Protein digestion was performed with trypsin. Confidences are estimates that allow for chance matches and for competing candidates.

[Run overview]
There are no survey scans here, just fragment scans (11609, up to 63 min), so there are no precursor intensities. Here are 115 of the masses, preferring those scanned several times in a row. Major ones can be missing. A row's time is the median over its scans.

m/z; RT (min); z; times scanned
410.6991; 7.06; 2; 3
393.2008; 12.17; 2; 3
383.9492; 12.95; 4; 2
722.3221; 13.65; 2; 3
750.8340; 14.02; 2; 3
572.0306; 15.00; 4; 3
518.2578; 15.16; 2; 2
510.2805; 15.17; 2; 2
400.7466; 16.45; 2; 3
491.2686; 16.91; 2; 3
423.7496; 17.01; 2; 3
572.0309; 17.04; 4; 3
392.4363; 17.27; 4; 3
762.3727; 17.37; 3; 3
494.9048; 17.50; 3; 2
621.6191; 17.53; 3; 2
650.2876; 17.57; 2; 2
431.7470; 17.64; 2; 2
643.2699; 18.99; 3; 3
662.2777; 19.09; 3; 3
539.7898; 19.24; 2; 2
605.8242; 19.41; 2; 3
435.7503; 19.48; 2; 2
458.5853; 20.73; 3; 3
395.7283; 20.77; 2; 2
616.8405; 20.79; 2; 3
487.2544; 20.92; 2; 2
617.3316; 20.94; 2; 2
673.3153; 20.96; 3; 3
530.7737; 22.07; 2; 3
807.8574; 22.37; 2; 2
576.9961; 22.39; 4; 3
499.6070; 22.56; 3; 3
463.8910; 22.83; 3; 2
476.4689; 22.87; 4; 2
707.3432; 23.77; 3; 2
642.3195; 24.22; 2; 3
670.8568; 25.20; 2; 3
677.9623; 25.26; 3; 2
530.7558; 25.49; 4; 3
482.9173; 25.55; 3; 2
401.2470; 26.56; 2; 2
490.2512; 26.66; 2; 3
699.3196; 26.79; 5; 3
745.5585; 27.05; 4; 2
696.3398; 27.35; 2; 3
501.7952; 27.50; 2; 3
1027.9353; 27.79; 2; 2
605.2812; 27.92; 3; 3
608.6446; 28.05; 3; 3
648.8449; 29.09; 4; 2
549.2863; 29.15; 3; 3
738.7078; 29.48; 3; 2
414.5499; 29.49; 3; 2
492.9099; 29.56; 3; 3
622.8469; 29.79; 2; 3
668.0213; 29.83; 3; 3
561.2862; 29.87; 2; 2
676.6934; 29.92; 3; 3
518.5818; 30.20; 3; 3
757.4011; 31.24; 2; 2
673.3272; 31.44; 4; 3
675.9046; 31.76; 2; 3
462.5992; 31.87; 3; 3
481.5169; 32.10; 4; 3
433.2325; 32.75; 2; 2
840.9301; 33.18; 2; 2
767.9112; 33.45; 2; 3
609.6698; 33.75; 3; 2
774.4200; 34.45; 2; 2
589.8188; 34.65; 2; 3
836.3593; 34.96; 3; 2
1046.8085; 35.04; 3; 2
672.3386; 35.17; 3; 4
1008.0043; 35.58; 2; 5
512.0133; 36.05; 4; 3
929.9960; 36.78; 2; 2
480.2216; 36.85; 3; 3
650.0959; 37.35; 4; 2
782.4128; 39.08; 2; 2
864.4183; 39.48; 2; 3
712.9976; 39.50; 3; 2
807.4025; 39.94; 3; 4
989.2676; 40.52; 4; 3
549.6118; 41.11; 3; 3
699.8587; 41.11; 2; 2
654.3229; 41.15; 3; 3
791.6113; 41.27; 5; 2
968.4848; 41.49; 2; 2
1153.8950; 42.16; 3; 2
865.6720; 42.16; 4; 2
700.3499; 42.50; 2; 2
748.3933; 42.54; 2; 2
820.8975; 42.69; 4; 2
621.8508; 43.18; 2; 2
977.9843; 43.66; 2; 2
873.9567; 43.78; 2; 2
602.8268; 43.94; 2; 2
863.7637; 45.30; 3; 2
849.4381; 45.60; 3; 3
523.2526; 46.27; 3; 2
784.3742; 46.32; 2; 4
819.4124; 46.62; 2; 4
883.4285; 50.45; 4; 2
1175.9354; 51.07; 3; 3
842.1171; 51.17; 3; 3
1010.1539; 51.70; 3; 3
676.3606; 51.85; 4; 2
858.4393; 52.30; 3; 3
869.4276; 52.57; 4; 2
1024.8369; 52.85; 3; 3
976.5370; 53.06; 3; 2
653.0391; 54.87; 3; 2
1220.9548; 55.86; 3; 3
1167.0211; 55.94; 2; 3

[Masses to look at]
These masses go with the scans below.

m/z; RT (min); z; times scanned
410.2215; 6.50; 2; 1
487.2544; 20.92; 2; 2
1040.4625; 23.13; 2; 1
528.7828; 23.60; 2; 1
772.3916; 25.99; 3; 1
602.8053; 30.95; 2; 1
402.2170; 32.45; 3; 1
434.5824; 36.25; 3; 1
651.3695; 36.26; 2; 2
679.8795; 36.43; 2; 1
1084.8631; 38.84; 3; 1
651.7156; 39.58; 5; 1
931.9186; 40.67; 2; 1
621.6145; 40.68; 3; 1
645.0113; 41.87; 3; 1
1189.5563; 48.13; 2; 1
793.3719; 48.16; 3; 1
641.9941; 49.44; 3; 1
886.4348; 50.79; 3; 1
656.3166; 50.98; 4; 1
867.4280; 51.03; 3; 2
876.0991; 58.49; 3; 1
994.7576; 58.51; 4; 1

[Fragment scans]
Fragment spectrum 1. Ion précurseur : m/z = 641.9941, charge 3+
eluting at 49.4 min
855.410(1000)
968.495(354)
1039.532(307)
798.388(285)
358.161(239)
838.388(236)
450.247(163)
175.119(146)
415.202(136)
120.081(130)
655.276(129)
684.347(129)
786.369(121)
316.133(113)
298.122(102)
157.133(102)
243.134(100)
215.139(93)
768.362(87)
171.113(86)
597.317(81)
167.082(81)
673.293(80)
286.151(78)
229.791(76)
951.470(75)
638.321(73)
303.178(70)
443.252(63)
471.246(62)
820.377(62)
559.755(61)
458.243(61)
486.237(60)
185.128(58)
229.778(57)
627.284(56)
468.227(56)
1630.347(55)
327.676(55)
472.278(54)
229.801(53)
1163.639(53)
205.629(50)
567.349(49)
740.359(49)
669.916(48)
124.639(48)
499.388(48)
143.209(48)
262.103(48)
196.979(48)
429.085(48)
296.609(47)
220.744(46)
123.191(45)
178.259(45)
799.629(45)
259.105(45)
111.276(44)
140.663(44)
Identified fragments: immonium F = 120.081; int. AL-CO = 157.133; int. VA = 171.113; y1 = 175.119; int. AL = 185.128; a2 = 215.139; b2 = 243.134; int. GNS = 259.105; y2-NH3 = 286.151; int. PSM-H2O = 298.122; y2 = 303.178; int. PSM = 316.133; b3 = 358.161; int. PSMV = 415.202; a4 = 443.252; y3 = 450.247; b4 = 471.246; int. PSMVA = 486.237; y4 = 597.317; y5 = 684.347; b7-H2O = 768.362; b7 = 786.369; y6 = 798.388; y7-NH3 = 838.388; y7 = 855.410; y8-NH3 = 951.470; y8 = 968.495; y9 = 1039.532
Putative peptide: IEDLPSMVALGNSFFQR (confidence 0.99)

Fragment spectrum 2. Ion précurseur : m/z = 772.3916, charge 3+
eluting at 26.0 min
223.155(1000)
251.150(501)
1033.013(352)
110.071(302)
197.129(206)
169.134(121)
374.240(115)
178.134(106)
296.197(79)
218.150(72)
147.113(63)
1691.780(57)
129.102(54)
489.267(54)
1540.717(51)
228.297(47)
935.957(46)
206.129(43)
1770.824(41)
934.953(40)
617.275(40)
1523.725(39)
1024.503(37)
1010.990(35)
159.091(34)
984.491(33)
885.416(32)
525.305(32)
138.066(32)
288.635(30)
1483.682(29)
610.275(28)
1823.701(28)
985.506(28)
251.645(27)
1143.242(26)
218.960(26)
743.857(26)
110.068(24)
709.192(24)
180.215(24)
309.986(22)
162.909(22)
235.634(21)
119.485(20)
Identified fragments: immonium H = 110.071; y1-H2O = 129.102; y1 = 147.113; int. PV-CO = 169.134; int. PV = 197.129; y2 = 218.150; a2 = 223.155; b2 = 251.150; int. PVV = 296.197; y4 = 374.240; y5 = 489.267; int. PVVTQ = 525.305; y17^2+ = 885.416; y18^2+ = 934.953; y19^2+ = 984.491; y20-NH3^2+ = 1024.503; y20^2+ = 1033.013; y15 = 1540.717
Putative peptide: HIPVVTQGSNVQSLTQDDGVAK, carrying a sodium ion in place of a proton (+21.982 Da) at an undetermined site (confidence 0.40)

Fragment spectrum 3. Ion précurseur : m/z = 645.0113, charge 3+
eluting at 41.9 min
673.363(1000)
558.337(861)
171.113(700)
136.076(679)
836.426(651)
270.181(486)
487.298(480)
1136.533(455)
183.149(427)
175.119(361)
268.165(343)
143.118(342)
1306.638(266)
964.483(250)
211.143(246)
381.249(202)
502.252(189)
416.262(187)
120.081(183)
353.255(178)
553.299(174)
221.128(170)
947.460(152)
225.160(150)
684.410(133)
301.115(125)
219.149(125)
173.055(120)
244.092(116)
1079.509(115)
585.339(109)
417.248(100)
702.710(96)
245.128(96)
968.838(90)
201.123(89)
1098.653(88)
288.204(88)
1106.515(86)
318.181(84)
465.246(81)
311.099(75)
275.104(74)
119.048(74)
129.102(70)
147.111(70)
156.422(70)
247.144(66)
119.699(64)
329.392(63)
Identified fragments: immonium F = 120.081; immonium Y = 136.076; a2 = 143.118; b2 = 171.113; int. GD = 173.055; y1 = 175.119; int. PI-CO = 183.149; int. PI = 211.143; int. VF-CO = 219.149; int. DQ = 244.092; int. FP = 245.128; int. VF = 247.144; int. PIG = 268.165; b3 = 270.181; y2 = 288.204; int. GDQ = 301.115; int. AVF = 318.181; int. PIGI = 381.249; y3 = 416.262; b4 = 417.248; y4 = 487.298; int. PIGIGD = 553.299; y5 = 558.337; y6 = 673.363; b7 = 684.410; y7 = 836.426; y8-NH3 = 947.460; y8 = 964.483; y9 = 1079.509; y10 = 1136.533; y12 = 1306.638
Putative peptide: VAVFPIGIGDQYDAAQLR (confidence 0.99)

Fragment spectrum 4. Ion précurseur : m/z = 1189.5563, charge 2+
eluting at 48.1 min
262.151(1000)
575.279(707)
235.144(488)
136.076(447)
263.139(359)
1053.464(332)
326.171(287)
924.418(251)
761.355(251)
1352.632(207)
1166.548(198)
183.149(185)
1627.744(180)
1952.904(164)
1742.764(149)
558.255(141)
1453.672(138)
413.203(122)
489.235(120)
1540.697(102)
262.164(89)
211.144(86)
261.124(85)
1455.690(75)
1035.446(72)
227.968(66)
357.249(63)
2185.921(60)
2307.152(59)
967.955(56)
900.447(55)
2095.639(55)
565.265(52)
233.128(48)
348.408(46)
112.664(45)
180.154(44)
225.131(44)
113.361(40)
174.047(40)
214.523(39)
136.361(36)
Identified fragments: immonium Y = 136.076; int. PL-CO = 183.149; int. PL = 211.144; int. YP-CO = 233.128; a2 = 235.144; int. YP = 261.124; y2 = 262.151; b2 = 263.139; int. PLD = 326.171; int. PLDS = 413.203; int. YPLD = 489.235; y5-NH3 = 558.255; y5 = 575.279; y6 = 761.355; y7 = 924.418; y16-H2O^2+ = 967.955; y8-H2O = 1035.446; y8 = 1053.464; y9 = 1166.548; y10 = 1352.632; y11 = 1453.672; y12 = 1540.697; y13 = 1627.744; y14 = 1742.764; y16 = 1952.904
Putative peptide: YVYPLDSSTWIEYWPTDSR (confidence 0.99)

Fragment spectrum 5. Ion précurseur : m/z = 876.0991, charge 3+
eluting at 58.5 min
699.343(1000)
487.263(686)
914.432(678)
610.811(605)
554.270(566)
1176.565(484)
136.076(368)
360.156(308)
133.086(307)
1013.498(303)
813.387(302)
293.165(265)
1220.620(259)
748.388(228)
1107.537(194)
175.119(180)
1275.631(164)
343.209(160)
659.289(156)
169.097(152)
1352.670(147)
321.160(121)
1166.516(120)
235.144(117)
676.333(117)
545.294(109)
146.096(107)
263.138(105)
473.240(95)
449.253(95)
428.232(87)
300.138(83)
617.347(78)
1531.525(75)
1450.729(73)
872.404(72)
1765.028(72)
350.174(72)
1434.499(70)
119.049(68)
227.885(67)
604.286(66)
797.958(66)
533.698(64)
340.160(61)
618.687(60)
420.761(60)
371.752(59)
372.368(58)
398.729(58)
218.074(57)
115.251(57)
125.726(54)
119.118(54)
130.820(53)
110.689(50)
Identified fragments: immonium Y = 136.076; a1 = 146.096; int. PA = 169.097; y1 = 175.119; int. VY-CO = 235.144; int. VY = 263.138; a2 = 293.165; int. PAM = 300.138; b2 = 321.160; y3 = 343.209; y7^2+ = 350.174; int. PFD = 360.156; int. KPAM = 428.232; b3 = 449.253; int. PFDL = 473.240; y5 = 487.263; b9^2+ = 554.270; b10^2+ = 610.811; b5 = 617.347; int. PAMPFD = 659.289; b11^2+ = 676.333; y7 = 699.343; b6 = 748.388; y8 = 813.387; y9 = 914.432; y10 = 1013.498; b9 = 1107.537; y11 = 1176.565; b10 = 1220.620; y12 = 1275.631; b12 = 1450.729
Putative peptide: (+26)-FFKPAMPFDLMVYVTNPDGSPAR (confidence 0.70)

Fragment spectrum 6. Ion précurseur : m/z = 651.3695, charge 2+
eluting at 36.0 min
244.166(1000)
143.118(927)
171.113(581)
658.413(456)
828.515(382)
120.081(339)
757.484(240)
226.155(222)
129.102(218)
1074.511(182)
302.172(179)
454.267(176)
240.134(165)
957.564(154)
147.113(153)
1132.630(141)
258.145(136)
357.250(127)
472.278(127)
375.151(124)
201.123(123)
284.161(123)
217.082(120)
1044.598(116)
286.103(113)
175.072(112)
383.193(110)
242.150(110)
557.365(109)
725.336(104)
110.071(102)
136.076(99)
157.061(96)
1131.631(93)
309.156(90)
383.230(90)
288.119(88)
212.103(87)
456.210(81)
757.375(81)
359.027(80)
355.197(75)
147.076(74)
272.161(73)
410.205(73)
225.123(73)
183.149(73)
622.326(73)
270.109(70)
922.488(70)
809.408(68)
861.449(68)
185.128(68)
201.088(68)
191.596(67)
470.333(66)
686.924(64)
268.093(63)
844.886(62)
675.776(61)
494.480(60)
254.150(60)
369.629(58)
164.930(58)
Identified fragments: y1-H2O = 129.102; a2 = 143.118; int. SS-CO = 147.076; y1 = 147.113; int. SS-H2O = 157.061; b2 = 171.113; int. SS = 175.072; int. EA = 201.088; int. LS = 201.123; int. SE = 217.082; y2-H2O = 226.155; b3-H2O = 240.134; y2 = 244.166; int. AVT-H2O = 254.150; b3 = 258.145; int. SEA-H2O = 270.109; int. AVT = 272.161; int. TSL-H2O = 284.161; int. SEA = 288.119; int. TSL = 302.172; y3 = 357.250; int. SSEA = 375.151; b5-H2O = 456.210; y4 = 470.333; y5 = 557.365; y6 = 658.413; y7 = 757.484; y8 = 828.515; y9 = 957.564; y10 = 1044.598; y11 = 1131.631
Putative peptide: GLSSEAVTSLLPK (confidence 0.99)

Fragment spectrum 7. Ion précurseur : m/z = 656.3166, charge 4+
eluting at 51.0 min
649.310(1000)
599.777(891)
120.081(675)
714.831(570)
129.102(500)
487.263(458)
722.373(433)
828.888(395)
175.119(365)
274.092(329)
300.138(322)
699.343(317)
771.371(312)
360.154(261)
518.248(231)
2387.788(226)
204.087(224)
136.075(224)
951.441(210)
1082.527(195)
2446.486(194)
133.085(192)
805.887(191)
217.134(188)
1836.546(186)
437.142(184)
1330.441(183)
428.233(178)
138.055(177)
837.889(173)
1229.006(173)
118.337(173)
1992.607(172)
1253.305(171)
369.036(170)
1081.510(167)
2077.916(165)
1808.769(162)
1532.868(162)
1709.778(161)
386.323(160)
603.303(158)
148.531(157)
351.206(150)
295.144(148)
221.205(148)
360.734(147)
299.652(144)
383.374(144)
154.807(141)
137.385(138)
Identified fragments: immonium F = 120.081; immonium Y = 136.075; y1 = 175.119; b2 = 295.144; int. PAM = 300.138; int. PFD = 360.154; int. KPAM = 428.233; y5 = 487.263; y10^2+ = 518.248; y11^2+ = 599.777; y12^2+ = 649.310; y13^2+ = 714.831; b6 = 722.373; y14^2+ = 771.371; y15^2+ = 828.888; b9 = 1081.510
Putative peptide: FFKPAMPFDLMVYVTNPDGSPAR + a sodium ion in place of a proton (+21.982 Da) (site open) (confidence 0.40)

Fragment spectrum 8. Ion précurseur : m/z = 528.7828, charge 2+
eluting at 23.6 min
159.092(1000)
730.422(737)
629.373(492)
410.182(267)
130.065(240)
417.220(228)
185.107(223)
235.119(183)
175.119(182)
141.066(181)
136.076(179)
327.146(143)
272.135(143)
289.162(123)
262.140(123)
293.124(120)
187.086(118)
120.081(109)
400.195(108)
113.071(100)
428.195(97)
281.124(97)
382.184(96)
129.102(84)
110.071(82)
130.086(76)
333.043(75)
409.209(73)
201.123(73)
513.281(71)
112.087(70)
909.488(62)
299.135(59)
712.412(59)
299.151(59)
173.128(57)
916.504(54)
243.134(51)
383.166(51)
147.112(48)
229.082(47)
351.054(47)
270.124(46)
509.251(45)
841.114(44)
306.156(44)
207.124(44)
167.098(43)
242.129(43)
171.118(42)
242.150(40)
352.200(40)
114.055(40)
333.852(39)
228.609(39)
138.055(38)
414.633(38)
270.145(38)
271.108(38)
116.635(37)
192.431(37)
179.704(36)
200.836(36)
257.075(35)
Identified fragments: immonium R-NH3 = 112.087; a2 = 113.071; b2 = 141.066; immonium W = 159.092; int. TV-CO = 173.128; y1 = 175.119; int. TV = 201.123; int. IQ = 242.150; y2-NH3 = 272.135; y2 = 289.162; a3 = 299.151; b3 = 327.146; y3-NH3 = 400.195; b4-H2O = 410.182; y3 = 417.220; b4 = 428.195; b5-H2O = 509.251; y4-NH3 = 513.281; y5 = 629.373; y6-H2O = 712.412; y6 = 730.422; y7 = 916.504
Putative peptide: (+26)-GGWTVIQNR (confidence 0.90)

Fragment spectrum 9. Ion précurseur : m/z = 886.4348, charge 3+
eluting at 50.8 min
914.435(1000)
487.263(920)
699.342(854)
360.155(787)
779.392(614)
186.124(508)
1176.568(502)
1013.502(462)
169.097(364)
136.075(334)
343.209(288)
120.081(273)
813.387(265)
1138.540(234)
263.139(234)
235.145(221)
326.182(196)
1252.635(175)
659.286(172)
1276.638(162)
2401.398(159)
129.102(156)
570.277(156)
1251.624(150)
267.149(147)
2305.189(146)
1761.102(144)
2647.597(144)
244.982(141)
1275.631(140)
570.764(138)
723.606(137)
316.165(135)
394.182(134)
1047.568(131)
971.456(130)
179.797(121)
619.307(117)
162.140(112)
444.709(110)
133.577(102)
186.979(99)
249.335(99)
Identified fragments: immonium F = 120.081; immonium Y = 136.075; int. PA = 169.097; int. VY-CO = 235.145; int. VY = 263.139; b5-NH3^2+ = 316.165; y3-NH3 = 326.182; y3 = 343.209; int. PFD = 360.155; int. MVY = 394.182; y5 = 487.263; int. PAMPFD = 659.286; y7 = 699.342; b6 = 779.392; y8 = 813.387; y9 = 914.435; y10 = 1013.502; b9 = 1138.540; y11 = 1176.568; b10 = 1251.624; b10 isotope = 1252.635; y12 = 1275.631; y12 isotope = 1276.638
Putative peptide: (cam)-FFKPAMPFDLMVYVTNPDGSPAR (confidence 0.50) / FFK(cam)PAMPFDLMVYVTNPDGSPAR (confidence 0.15)
Too few site-determining ions to place the modification firmly.

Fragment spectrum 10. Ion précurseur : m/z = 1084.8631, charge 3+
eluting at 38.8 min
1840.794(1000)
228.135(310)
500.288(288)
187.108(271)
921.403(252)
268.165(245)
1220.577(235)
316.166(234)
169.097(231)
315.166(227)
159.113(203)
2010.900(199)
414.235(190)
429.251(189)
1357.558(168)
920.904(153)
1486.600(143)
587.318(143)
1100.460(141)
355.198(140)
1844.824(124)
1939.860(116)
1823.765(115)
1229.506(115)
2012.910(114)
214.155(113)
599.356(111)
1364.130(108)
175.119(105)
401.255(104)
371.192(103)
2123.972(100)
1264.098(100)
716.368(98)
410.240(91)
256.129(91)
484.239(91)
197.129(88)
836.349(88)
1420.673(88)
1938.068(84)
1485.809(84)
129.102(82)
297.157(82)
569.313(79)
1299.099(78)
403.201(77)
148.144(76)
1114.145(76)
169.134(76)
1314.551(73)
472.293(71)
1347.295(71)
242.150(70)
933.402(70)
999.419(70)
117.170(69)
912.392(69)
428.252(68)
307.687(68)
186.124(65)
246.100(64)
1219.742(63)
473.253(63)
Identified fragments: a2 = 159.113; b2-H2O = 169.097; int. VP-CO = 169.134; y1 = 175.119; b2 = 187.108; int. VP = 197.129; int. QL-CO = 214.155; int. VQ = 228.135; int. QL = 242.150; int. ASP = 256.129; b3-H2O = 268.165; int. SVQ-H2O = 297.157; int. SVQ = 315.166; int. PAF = 316.166; int. PEK = 355.198; int. QLE = 371.192; y4 = 403.201; b4 = 414.235; int. SVQL = 428.252; int. PAFL = 429.251; int. PEKE = 484.239; int. PAFLA = 500.288; int. PAFLAV = 599.356; y7 = 836.349; y15-NH3^2+ = 912.392; y15^2+ = 920.904; y15^2+ isotope = 921.403; y8 = 999.419; y9 = 1100.460; y10 = 1229.506; y23^2+ = 1299.099; y11 = 1357.558; y12 = 1486.600; y15-NH3 = 1823.765; y15 = 1840.794; y16 = 1939.860; y17 = 2010.900; y18 = 2123.972
Putative peptide: VSVQLEASPAFLAVPEKEQETYC(cam)IC(cam)GNGR (confidence 0.99)

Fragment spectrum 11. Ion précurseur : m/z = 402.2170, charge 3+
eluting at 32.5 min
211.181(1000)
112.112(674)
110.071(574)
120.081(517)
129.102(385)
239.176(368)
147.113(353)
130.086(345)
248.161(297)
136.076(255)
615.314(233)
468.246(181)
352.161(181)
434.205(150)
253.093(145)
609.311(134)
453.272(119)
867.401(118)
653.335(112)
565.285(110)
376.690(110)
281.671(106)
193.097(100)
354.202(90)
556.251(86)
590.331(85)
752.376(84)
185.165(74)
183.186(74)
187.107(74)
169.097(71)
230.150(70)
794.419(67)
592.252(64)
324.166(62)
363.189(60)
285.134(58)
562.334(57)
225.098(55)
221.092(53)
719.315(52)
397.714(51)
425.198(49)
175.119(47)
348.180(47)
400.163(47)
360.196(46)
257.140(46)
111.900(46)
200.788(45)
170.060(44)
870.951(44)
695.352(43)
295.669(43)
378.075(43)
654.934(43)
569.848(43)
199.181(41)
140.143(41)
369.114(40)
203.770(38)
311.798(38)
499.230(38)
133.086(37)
Identified fragments: immonium H = 110.071; immonium F = 120.081; y1-H2O = 129.102; y1-NH3 = 130.086; immonium Y = 136.076; y1 = 147.113; int. GY-CO = 193.097; a2 = 211.181; int. GY = 221.092; int. DH-CO = 225.098; y2-H2O = 230.150; b2 = 239.176; y2 = 248.161; int. DH = 253.093; int. HF-CO = 257.140; int. HF = 285.134; b5^2+ = 295.669; int. VDH = 352.161; b6-H2O^2+ = 360.196; y6^2+ = 376.690; b7^2+ = 397.714; int. DHF = 400.163; y7-H2O^2+ = 425.198; y7^2+ = 434.205; b4 = 453.272; y4 = 468.246; int. VDHF = 499.230; a5 = 562.334; b5 = 590.331; y5 = 615.314; y6 = 752.376; b7 = 794.419; y7 = 867.401
Putative peptide: (+26)-VLVDHFGYTK (confidence 0.85)

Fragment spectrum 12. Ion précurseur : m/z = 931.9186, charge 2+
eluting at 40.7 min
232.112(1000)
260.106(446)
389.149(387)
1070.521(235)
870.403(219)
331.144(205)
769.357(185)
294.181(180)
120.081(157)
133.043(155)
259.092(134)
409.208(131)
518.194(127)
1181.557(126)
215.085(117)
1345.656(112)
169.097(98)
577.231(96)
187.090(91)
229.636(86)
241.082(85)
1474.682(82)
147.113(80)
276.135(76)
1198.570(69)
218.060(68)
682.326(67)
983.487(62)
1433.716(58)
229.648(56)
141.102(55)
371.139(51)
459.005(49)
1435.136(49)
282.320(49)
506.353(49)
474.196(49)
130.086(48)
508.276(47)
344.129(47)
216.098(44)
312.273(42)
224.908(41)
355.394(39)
Identified fragments: immonium F = 120.081; y1-NH3 = 130.086; a1 = 133.043; y1 = 147.113; int. QS = 216.098; a2 = 232.112; int. EE-H2O = 241.082; int. EE = 259.092; b2 = 260.106; int. FQ = 276.135; y2 = 294.181; b3-H2O = 371.139; b3 = 389.149; y3 = 409.208; b4 = 518.194; y5 = 682.326; y6 = 769.357; y7 = 870.403; y8 = 983.487; y9 = 1070.521; y10-NH3 = 1181.557; y10 = 1198.570; y11 = 1345.656; y12 = 1474.682
Putative peptide: C(cam)VEEFQSLTSC(cam)LDFK (confidence 0.99)

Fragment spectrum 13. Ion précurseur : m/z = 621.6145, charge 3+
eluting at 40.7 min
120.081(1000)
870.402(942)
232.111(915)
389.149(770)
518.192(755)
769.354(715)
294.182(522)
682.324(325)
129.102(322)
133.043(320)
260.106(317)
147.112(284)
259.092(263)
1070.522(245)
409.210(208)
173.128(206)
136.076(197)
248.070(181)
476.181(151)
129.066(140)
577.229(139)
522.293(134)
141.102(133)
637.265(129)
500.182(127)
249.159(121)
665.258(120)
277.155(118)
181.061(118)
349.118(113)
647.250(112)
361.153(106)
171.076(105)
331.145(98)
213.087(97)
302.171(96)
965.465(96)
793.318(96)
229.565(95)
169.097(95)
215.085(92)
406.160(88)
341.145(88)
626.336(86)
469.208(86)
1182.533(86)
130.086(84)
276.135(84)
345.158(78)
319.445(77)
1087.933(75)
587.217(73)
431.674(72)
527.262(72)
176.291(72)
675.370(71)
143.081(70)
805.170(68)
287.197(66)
Same neutral mass as scan 12, in a different charge state and at about the same time. The peaks in common include that scan's b4, y1, y2, y3, y5, y6, y7 and y9.
Identified fragments: immonium F = 120.081; y1-H2O = 129.102; y1-NH3 = 130.086; a1 = 133.043; y1 = 147.112; a2 = 232.111; int. SC(cam) = 248.070; int. EE = 259.092; b2 = 260.106; int. FQ = 276.135; y2-NH3 = 277.155; y2 = 294.182; int. SLT = 302.171; int. TSC(cam) = 349.118; a3 = 361.153; b3 = 389.149; int. EEF = 406.160; y3 = 409.210; int. SC(cam)LD = 476.181; b4-H2O = 500.182; b4 = 518.192; y4 = 522.293; a5 = 637.265; b5-H2O = 647.250; b5 = 665.258; y5 = 682.324; y6 = 769.354; b6 = 793.318; y7 = 870.402; y9 = 1070.522
Putative peptide: C(cam)VEEFQSLTSC(cam)LDFK (confidence 0.99)

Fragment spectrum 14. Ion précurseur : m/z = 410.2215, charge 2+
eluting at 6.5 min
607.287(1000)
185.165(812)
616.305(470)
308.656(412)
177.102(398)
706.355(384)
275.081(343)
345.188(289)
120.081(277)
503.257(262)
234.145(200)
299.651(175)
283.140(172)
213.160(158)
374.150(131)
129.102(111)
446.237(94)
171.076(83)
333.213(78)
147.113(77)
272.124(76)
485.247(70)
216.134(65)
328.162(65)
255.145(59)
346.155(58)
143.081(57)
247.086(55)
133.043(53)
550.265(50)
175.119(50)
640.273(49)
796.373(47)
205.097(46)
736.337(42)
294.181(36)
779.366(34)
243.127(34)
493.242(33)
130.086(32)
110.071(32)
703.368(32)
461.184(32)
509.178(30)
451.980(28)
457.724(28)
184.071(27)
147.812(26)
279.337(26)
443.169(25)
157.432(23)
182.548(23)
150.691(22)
Identified fragments: y1-H2O = 129.102; y1-NH3 = 130.086; immonium C(cam) = 133.043; y1 = 147.113; a2 = 185.165; b2 = 213.160; y2-H2O = 216.134; y2 = 234.145; int. GGC(cam) = 275.081; y3 = 333.213; int. VGGC(cam) = 374.150; y4 = 493.242; y5 = 550.265; y6 = 607.287; y7 = 706.355
Putative peptide: IVGGC(cam)VSK (confidence 0.99)

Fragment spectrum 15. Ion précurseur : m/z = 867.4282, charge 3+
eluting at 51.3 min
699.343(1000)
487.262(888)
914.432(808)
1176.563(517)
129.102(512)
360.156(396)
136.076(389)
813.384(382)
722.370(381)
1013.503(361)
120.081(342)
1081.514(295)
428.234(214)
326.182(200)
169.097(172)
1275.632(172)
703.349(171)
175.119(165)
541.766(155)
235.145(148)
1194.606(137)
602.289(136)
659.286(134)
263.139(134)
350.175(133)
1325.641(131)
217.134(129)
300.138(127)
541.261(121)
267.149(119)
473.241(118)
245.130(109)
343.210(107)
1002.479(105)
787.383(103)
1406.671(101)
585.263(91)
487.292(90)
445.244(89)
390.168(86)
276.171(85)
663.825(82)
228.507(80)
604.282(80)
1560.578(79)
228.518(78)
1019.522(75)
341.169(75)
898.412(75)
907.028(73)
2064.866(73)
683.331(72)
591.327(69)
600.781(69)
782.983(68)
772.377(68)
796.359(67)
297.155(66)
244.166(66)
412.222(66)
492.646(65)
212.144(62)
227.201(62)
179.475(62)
Identified fragments: immonium F = 120.081; immonium Y = 136.076; int. PA = 169.097; y1 = 175.119; int. PF-CO = 217.134; int. VY-CO = 235.145; int. PF = 245.130; int. VY = 263.139; a2 = 267.149; int. FK = 276.171; int. PAM = 300.138; y3-NH3 = 326.182; y7-H2O^2+ = 341.169; y3 = 343.210; y7^2+ = 350.175; int. PFD = 360.156; int. VTNP = 412.222; int. KPAM = 428.234; int. PFDL = 473.241; y5 = 487.262; b9^2+ = 541.261; b9^2+ isotope = 541.766; y6-NH3 = 585.263; b5 = 591.327; y6 = 602.289; int. PFDLM = 604.282; int. PAMPFD = 659.286; y7 = 699.343; int. PFDLMV = 703.349; b6 = 722.370; y8-NH3 = 796.359; y8 = 813.384; y9 = 914.432; y10 = 1013.503; b9 = 1081.514; y11 = 1176.563; b10 = 1194.606; y12 = 1275.632; b11 = 1325.641; y13 = 1406.671
Putative peptide: FFKPAMPFDLMVYVTNPDGSPAR (confidence 0.99)

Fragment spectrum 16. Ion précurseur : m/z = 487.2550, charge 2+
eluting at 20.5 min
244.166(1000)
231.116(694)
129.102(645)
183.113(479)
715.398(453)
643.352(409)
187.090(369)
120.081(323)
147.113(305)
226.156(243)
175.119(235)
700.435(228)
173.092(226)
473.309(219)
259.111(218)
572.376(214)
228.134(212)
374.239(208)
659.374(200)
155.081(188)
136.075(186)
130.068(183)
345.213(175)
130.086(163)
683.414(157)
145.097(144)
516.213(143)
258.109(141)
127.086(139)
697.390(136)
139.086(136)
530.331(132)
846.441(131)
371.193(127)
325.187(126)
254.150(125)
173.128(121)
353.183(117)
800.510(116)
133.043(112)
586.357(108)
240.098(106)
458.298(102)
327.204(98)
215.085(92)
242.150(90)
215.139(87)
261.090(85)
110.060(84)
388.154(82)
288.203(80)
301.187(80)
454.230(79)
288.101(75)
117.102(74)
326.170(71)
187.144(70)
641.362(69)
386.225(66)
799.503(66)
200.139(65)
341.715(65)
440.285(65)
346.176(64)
Identified fragments: y1-H2O = 129.102; y1-NH3 = 130.086; y1 = 147.113; y2-H2O = 226.156; a2 = 231.116; y2 = 244.166; b2 = 259.111; y3-H2O = 327.204; y3 = 345.213; int. EQL-H2O = 353.183; int. EQL = 371.193; b3 = 388.154; y4-H2O = 440.285; y4 = 458.298; b4 = 516.213; y5 = 586.357; y6-H2O = 697.390; y6 = 715.398; y7 = 846.441
Putative peptide: (+26)-TMEQLTPK (confidence 0.85)

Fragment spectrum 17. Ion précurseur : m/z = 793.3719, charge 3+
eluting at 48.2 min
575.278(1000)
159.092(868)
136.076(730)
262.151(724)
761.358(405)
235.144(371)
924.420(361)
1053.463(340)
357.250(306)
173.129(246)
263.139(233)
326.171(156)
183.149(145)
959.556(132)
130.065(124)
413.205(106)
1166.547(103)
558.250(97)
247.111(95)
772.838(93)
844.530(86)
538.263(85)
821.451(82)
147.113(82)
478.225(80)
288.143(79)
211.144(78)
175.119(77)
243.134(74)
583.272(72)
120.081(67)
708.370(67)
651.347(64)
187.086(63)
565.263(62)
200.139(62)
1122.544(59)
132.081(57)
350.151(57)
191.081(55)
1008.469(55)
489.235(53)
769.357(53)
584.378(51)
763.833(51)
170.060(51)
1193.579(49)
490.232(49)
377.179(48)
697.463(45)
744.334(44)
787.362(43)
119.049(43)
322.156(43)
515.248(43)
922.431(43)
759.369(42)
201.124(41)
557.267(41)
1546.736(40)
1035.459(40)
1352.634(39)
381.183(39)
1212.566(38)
The same neutral mass as scan 4, at another charge and at about the same time. Shared peaks include scan 4's b2, y2, y5, y6, y7, y8, y9 and y10.
Identified fragments: immonium Y = 136.076; immonium W = 159.092; y1 = 175.119; int. PL-CO = 183.149; int. PL = 211.144; a2 = 235.144; int. IE = 243.134; y2 = 262.151; b2 = 263.139; y5^2+ = 288.143; int. YW-CO = 322.156; int. PLD = 326.171; int. YW = 350.151; y3 = 377.179; y6^2+ = 381.183; int. PLDS = 413.205; y4 = 478.225; int. YPLD = 489.235; y5-H2O = 557.267; y5-NH3 = 558.250; y5 = 575.278; y6-NH3 = 744.334; y6 = 761.358; parent-H2O^3+ = 787.362; y7 = 924.420; b9-H2O = 1008.469; y8-H2O = 1035.459; y8 = 1053.463; y9 = 1166.547; b10 = 1212.566; y10 = 1352.634
Putative peptide: YVYPLDSSTWIEYWPTDSR (confidence 0.99)

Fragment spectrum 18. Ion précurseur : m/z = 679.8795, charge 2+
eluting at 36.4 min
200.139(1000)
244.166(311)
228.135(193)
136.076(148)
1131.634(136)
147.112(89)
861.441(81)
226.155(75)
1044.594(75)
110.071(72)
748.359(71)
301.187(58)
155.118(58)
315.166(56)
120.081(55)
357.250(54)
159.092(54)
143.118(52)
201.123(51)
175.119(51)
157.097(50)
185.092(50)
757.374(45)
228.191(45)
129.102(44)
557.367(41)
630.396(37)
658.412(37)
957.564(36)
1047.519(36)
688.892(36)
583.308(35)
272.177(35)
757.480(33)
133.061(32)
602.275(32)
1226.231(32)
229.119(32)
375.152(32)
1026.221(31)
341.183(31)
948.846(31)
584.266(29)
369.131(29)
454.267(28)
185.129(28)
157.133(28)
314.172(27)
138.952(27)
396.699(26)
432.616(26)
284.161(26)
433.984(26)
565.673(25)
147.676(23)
Compared with scan 6, this peptide measures about 57.02 Da heavier. The peaks in common include scan 6's y2, y3, y5, y6, y7, y9, y10 and y11. Shifted by that mass: that scan's b2 to 228.135, b3 to 315.166.
Identified fragments: y1-H2O = 129.102; y1 = 147.112; a2 = 200.139; int. LS = 201.123; y2-H2O = 226.155; b2 = 228.135; y2 = 244.166; b3 = 315.166; y3 = 357.250; int. SSEA = 375.152; y5 = 557.367; b6-H2O = 584.266; b6 = 602.275; y6 = 658.412; y7 = 757.480; y9 = 957.564; y10 = 1044.594; y11 = 1131.634
Putative peptide: (cam)-GLSSEAVTSLLPK (confidence 0.70)

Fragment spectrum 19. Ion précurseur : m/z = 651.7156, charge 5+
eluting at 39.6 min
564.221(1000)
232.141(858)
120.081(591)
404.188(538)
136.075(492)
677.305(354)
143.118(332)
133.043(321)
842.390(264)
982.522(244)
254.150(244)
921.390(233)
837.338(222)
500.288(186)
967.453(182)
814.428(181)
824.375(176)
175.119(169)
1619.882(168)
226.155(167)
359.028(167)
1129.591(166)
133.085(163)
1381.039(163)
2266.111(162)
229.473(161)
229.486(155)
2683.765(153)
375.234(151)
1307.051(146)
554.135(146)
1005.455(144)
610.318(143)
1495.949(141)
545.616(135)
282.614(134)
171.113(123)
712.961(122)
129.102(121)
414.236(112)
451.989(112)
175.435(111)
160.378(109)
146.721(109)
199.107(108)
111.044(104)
Identified fragments: immonium F = 120.081; immonium C(cam) = 133.043; immonium Y = 136.075; int. AV-CO = 143.118; int. AV = 171.113; y1 = 175.119; y2 = 232.141; y5^2+ = 282.614; y4 = 404.188; b4 = 414.236; int. PAFLA = 500.288; y5 = 564.221; y6 = 677.305; b8 = 814.428; y7 = 837.338; y15^2+ = 921.390; b10 = 982.522; b11 = 1129.591
Putative peptide: VSVQLEASPAFLAVPEKEQETYC(cam)IC(cam)GN(deam)GR isolated at M+1 (confidence 0.55)

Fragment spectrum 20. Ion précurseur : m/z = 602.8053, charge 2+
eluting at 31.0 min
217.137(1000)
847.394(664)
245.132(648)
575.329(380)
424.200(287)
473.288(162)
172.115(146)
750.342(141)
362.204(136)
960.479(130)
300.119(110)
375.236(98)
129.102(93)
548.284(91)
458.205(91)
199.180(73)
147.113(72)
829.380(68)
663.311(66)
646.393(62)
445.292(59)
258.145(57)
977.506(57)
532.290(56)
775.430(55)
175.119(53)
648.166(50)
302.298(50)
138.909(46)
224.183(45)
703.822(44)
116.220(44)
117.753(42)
Identified fragments: none
Putative peptide: unassigned

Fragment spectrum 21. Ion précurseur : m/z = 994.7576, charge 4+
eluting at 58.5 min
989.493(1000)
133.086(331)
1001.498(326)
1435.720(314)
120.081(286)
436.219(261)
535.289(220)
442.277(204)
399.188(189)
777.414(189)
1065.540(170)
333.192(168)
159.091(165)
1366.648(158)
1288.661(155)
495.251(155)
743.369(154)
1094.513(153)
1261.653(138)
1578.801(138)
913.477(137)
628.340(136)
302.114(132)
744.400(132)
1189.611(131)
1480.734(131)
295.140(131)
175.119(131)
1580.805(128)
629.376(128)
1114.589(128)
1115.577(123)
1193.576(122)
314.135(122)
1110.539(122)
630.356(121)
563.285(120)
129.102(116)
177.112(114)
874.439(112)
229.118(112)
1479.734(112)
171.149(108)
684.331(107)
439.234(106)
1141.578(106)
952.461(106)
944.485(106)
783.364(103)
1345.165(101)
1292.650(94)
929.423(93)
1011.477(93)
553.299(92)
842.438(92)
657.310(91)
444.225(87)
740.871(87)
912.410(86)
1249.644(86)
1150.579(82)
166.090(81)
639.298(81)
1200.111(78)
Identified fragments: immonium F = 120.081; y1-H2O = 129.102; immonium W = 159.091; int. PDT = 314.135; y2 = 333.192; b3 = 439.234; y3-H2O = 444.225; y8^2+ = 495.251; y4 = 563.285; int. PDTITE = 657.310; y6 = 777.414; y7-H2O = 874.439; b7 = 952.461; y8 = 989.493; b8 = 1065.540; y10 = 1189.611; b10 = 1366.648; b25-H2O^2+ = 1435.720; b11 = 1479.734; b11 isotope = 1480.734; b12 = 1578.801
Putative peptide: KYFPETWIWDLVVVSSSGVHEVEVTVPDTITEWK (confidence 0.90)
Likely co-fragmented peptide: EVIFNSLLC(cam)PSVDFVFLGAEDGGQVLR (3+, m/z 994.51): y1 = 175.119; b2 = 229.118; y6 = 629.376; y7 = 744.400; y9 = 944.485; y10 = 1001.498; y11 = 1114.589; y12 = 1261.653

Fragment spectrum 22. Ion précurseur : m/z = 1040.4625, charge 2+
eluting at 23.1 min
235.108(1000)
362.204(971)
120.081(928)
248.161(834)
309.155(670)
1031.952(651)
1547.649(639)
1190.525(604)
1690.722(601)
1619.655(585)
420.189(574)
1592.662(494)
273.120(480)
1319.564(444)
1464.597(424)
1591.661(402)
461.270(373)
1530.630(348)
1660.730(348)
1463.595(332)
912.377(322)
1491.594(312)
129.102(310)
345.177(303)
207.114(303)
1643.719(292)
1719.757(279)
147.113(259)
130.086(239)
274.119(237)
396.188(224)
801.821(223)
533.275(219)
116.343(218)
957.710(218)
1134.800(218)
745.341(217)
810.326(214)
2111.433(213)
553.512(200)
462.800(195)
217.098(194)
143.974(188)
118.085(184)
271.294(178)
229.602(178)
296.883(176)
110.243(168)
Identified fragments: immonium F = 120.081; y1-H2O = 129.102; y1-NH3 = 130.086; y1 = 147.113; a2 = 207.114; b2-H2O = 217.098; b2 = 235.108; y2 = 248.161; int. SGQ = 273.120; b3-H2O = 274.119; y3-NH3 = 345.177; y3 = 362.204; b4 = 420.189; y4 = 461.270; b5 = 533.275; b8 = 912.377; parent-NH3^2+ = 1031.952; y11 = 1319.564; a13 = 1463.595; a13 isotope = 1464.597; b13 = 1491.594; y13-NH3 = 1530.630; y13 = 1547.649; a14 = 1591.661; a14 isotope = 1592.662; b14 = 1619.655; y14-NH3 = 1643.719; y14 = 1660.730
Putative peptide: FSGQLNNEGC(cam)FSQQVNTK + a sodium ion in place of a proton (+21.982 Da) (site open) (confidence 0.90)

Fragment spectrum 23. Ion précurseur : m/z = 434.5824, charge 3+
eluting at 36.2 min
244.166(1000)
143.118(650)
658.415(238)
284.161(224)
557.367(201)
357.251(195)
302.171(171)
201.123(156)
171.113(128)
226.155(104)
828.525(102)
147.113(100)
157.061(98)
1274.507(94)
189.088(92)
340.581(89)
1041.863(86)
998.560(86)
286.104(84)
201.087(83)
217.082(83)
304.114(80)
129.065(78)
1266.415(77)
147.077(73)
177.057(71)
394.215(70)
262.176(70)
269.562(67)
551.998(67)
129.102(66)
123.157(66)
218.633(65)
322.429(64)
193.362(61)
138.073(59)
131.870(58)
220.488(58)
Same neutral mass as scan 6, in a different charge state and at about the same time. Recurring here: scan 6's b2, y1, y2, y3, y5, y6 and y8.
Identified fragments: y1-H2O = 129.102; a2 = 143.118; y1 = 147.113; b2 = 171.113; int. TS = 189.088; int. EA = 201.087; int. LS = 201.123; int. SE = 217.082; y2-H2O = 226.155; y2 = 244.166; int. TSL-H2O = 284.161; int. SSE-H2O = 286.104; int. TSL = 302.171; int. SSE = 304.114; y3 = 357.251; y5 = 557.367; y6 = 658.415; y8 = 828.525
Putative peptide: GLSSEAVTSLLPK (confidence 0.99)

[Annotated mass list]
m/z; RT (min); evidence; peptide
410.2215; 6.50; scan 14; IVGGC(cam)VSK
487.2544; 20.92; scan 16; (+26)-TMEQLTPK
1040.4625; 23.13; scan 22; FSGQLNNEGC(cam)FSQQVNTK plus a sodium ion in place of a proton (+21.982 Da), site not determined
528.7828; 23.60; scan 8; (+26)-GGWTVIQNR
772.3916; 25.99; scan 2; HIPVVTQGSNVQSLTQDDGVAK + a sodium ion in place of a proton (+21.982 Da) (site open) (only a guess)
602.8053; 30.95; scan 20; unlabelled
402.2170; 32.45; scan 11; (+26)-VLVDHFGYTK
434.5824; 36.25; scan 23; GLSSEAVTSLLPK
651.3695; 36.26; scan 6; GLSSEAVTSLLPK
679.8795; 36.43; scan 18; (cam)-GLSSEAVTSLLPK (uncertain)
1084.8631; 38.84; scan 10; VSVQLEASPAFLAVPEKEQETYC(cam)IC(cam)GNGR
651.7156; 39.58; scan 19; VSVQLEASPAFLAVPEKEQETYC(cam)IC(cam)GN(deam)GR isolated at M+1 (uncertain)
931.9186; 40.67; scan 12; C(cam)VEEFQSLTSC(cam)LDFK
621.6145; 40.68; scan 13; C(cam)VEEFQSLTSC(cam)LDFK
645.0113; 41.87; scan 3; VAVFPIGIGDQYDAAQLR
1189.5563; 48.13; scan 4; YVYPLDSSTWIEYWPTDSR
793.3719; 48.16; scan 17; YVYPLDSSTWIEYWPTDSR
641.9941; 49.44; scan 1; IEDLPSMVALGNSFFQR
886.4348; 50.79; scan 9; (cam)-FFKPAMPFDLMVYVTNPDGSPAR (only a guess)
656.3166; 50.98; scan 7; FFKPAMPFDLMVYVTNPDGSPAR with a sodium ion in place of a proton (+21.982 Da) (unlocalised) (only a guess)
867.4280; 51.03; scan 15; FFKPAMPFDLMVYVTNPDGSPAR
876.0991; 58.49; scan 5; (+26)-FFKPAMPFDLMVYVTNPDGSPAR (uncertain)
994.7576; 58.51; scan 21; KYFPETWIWDLVVVSSSGVHEVEVTVPDTITEWK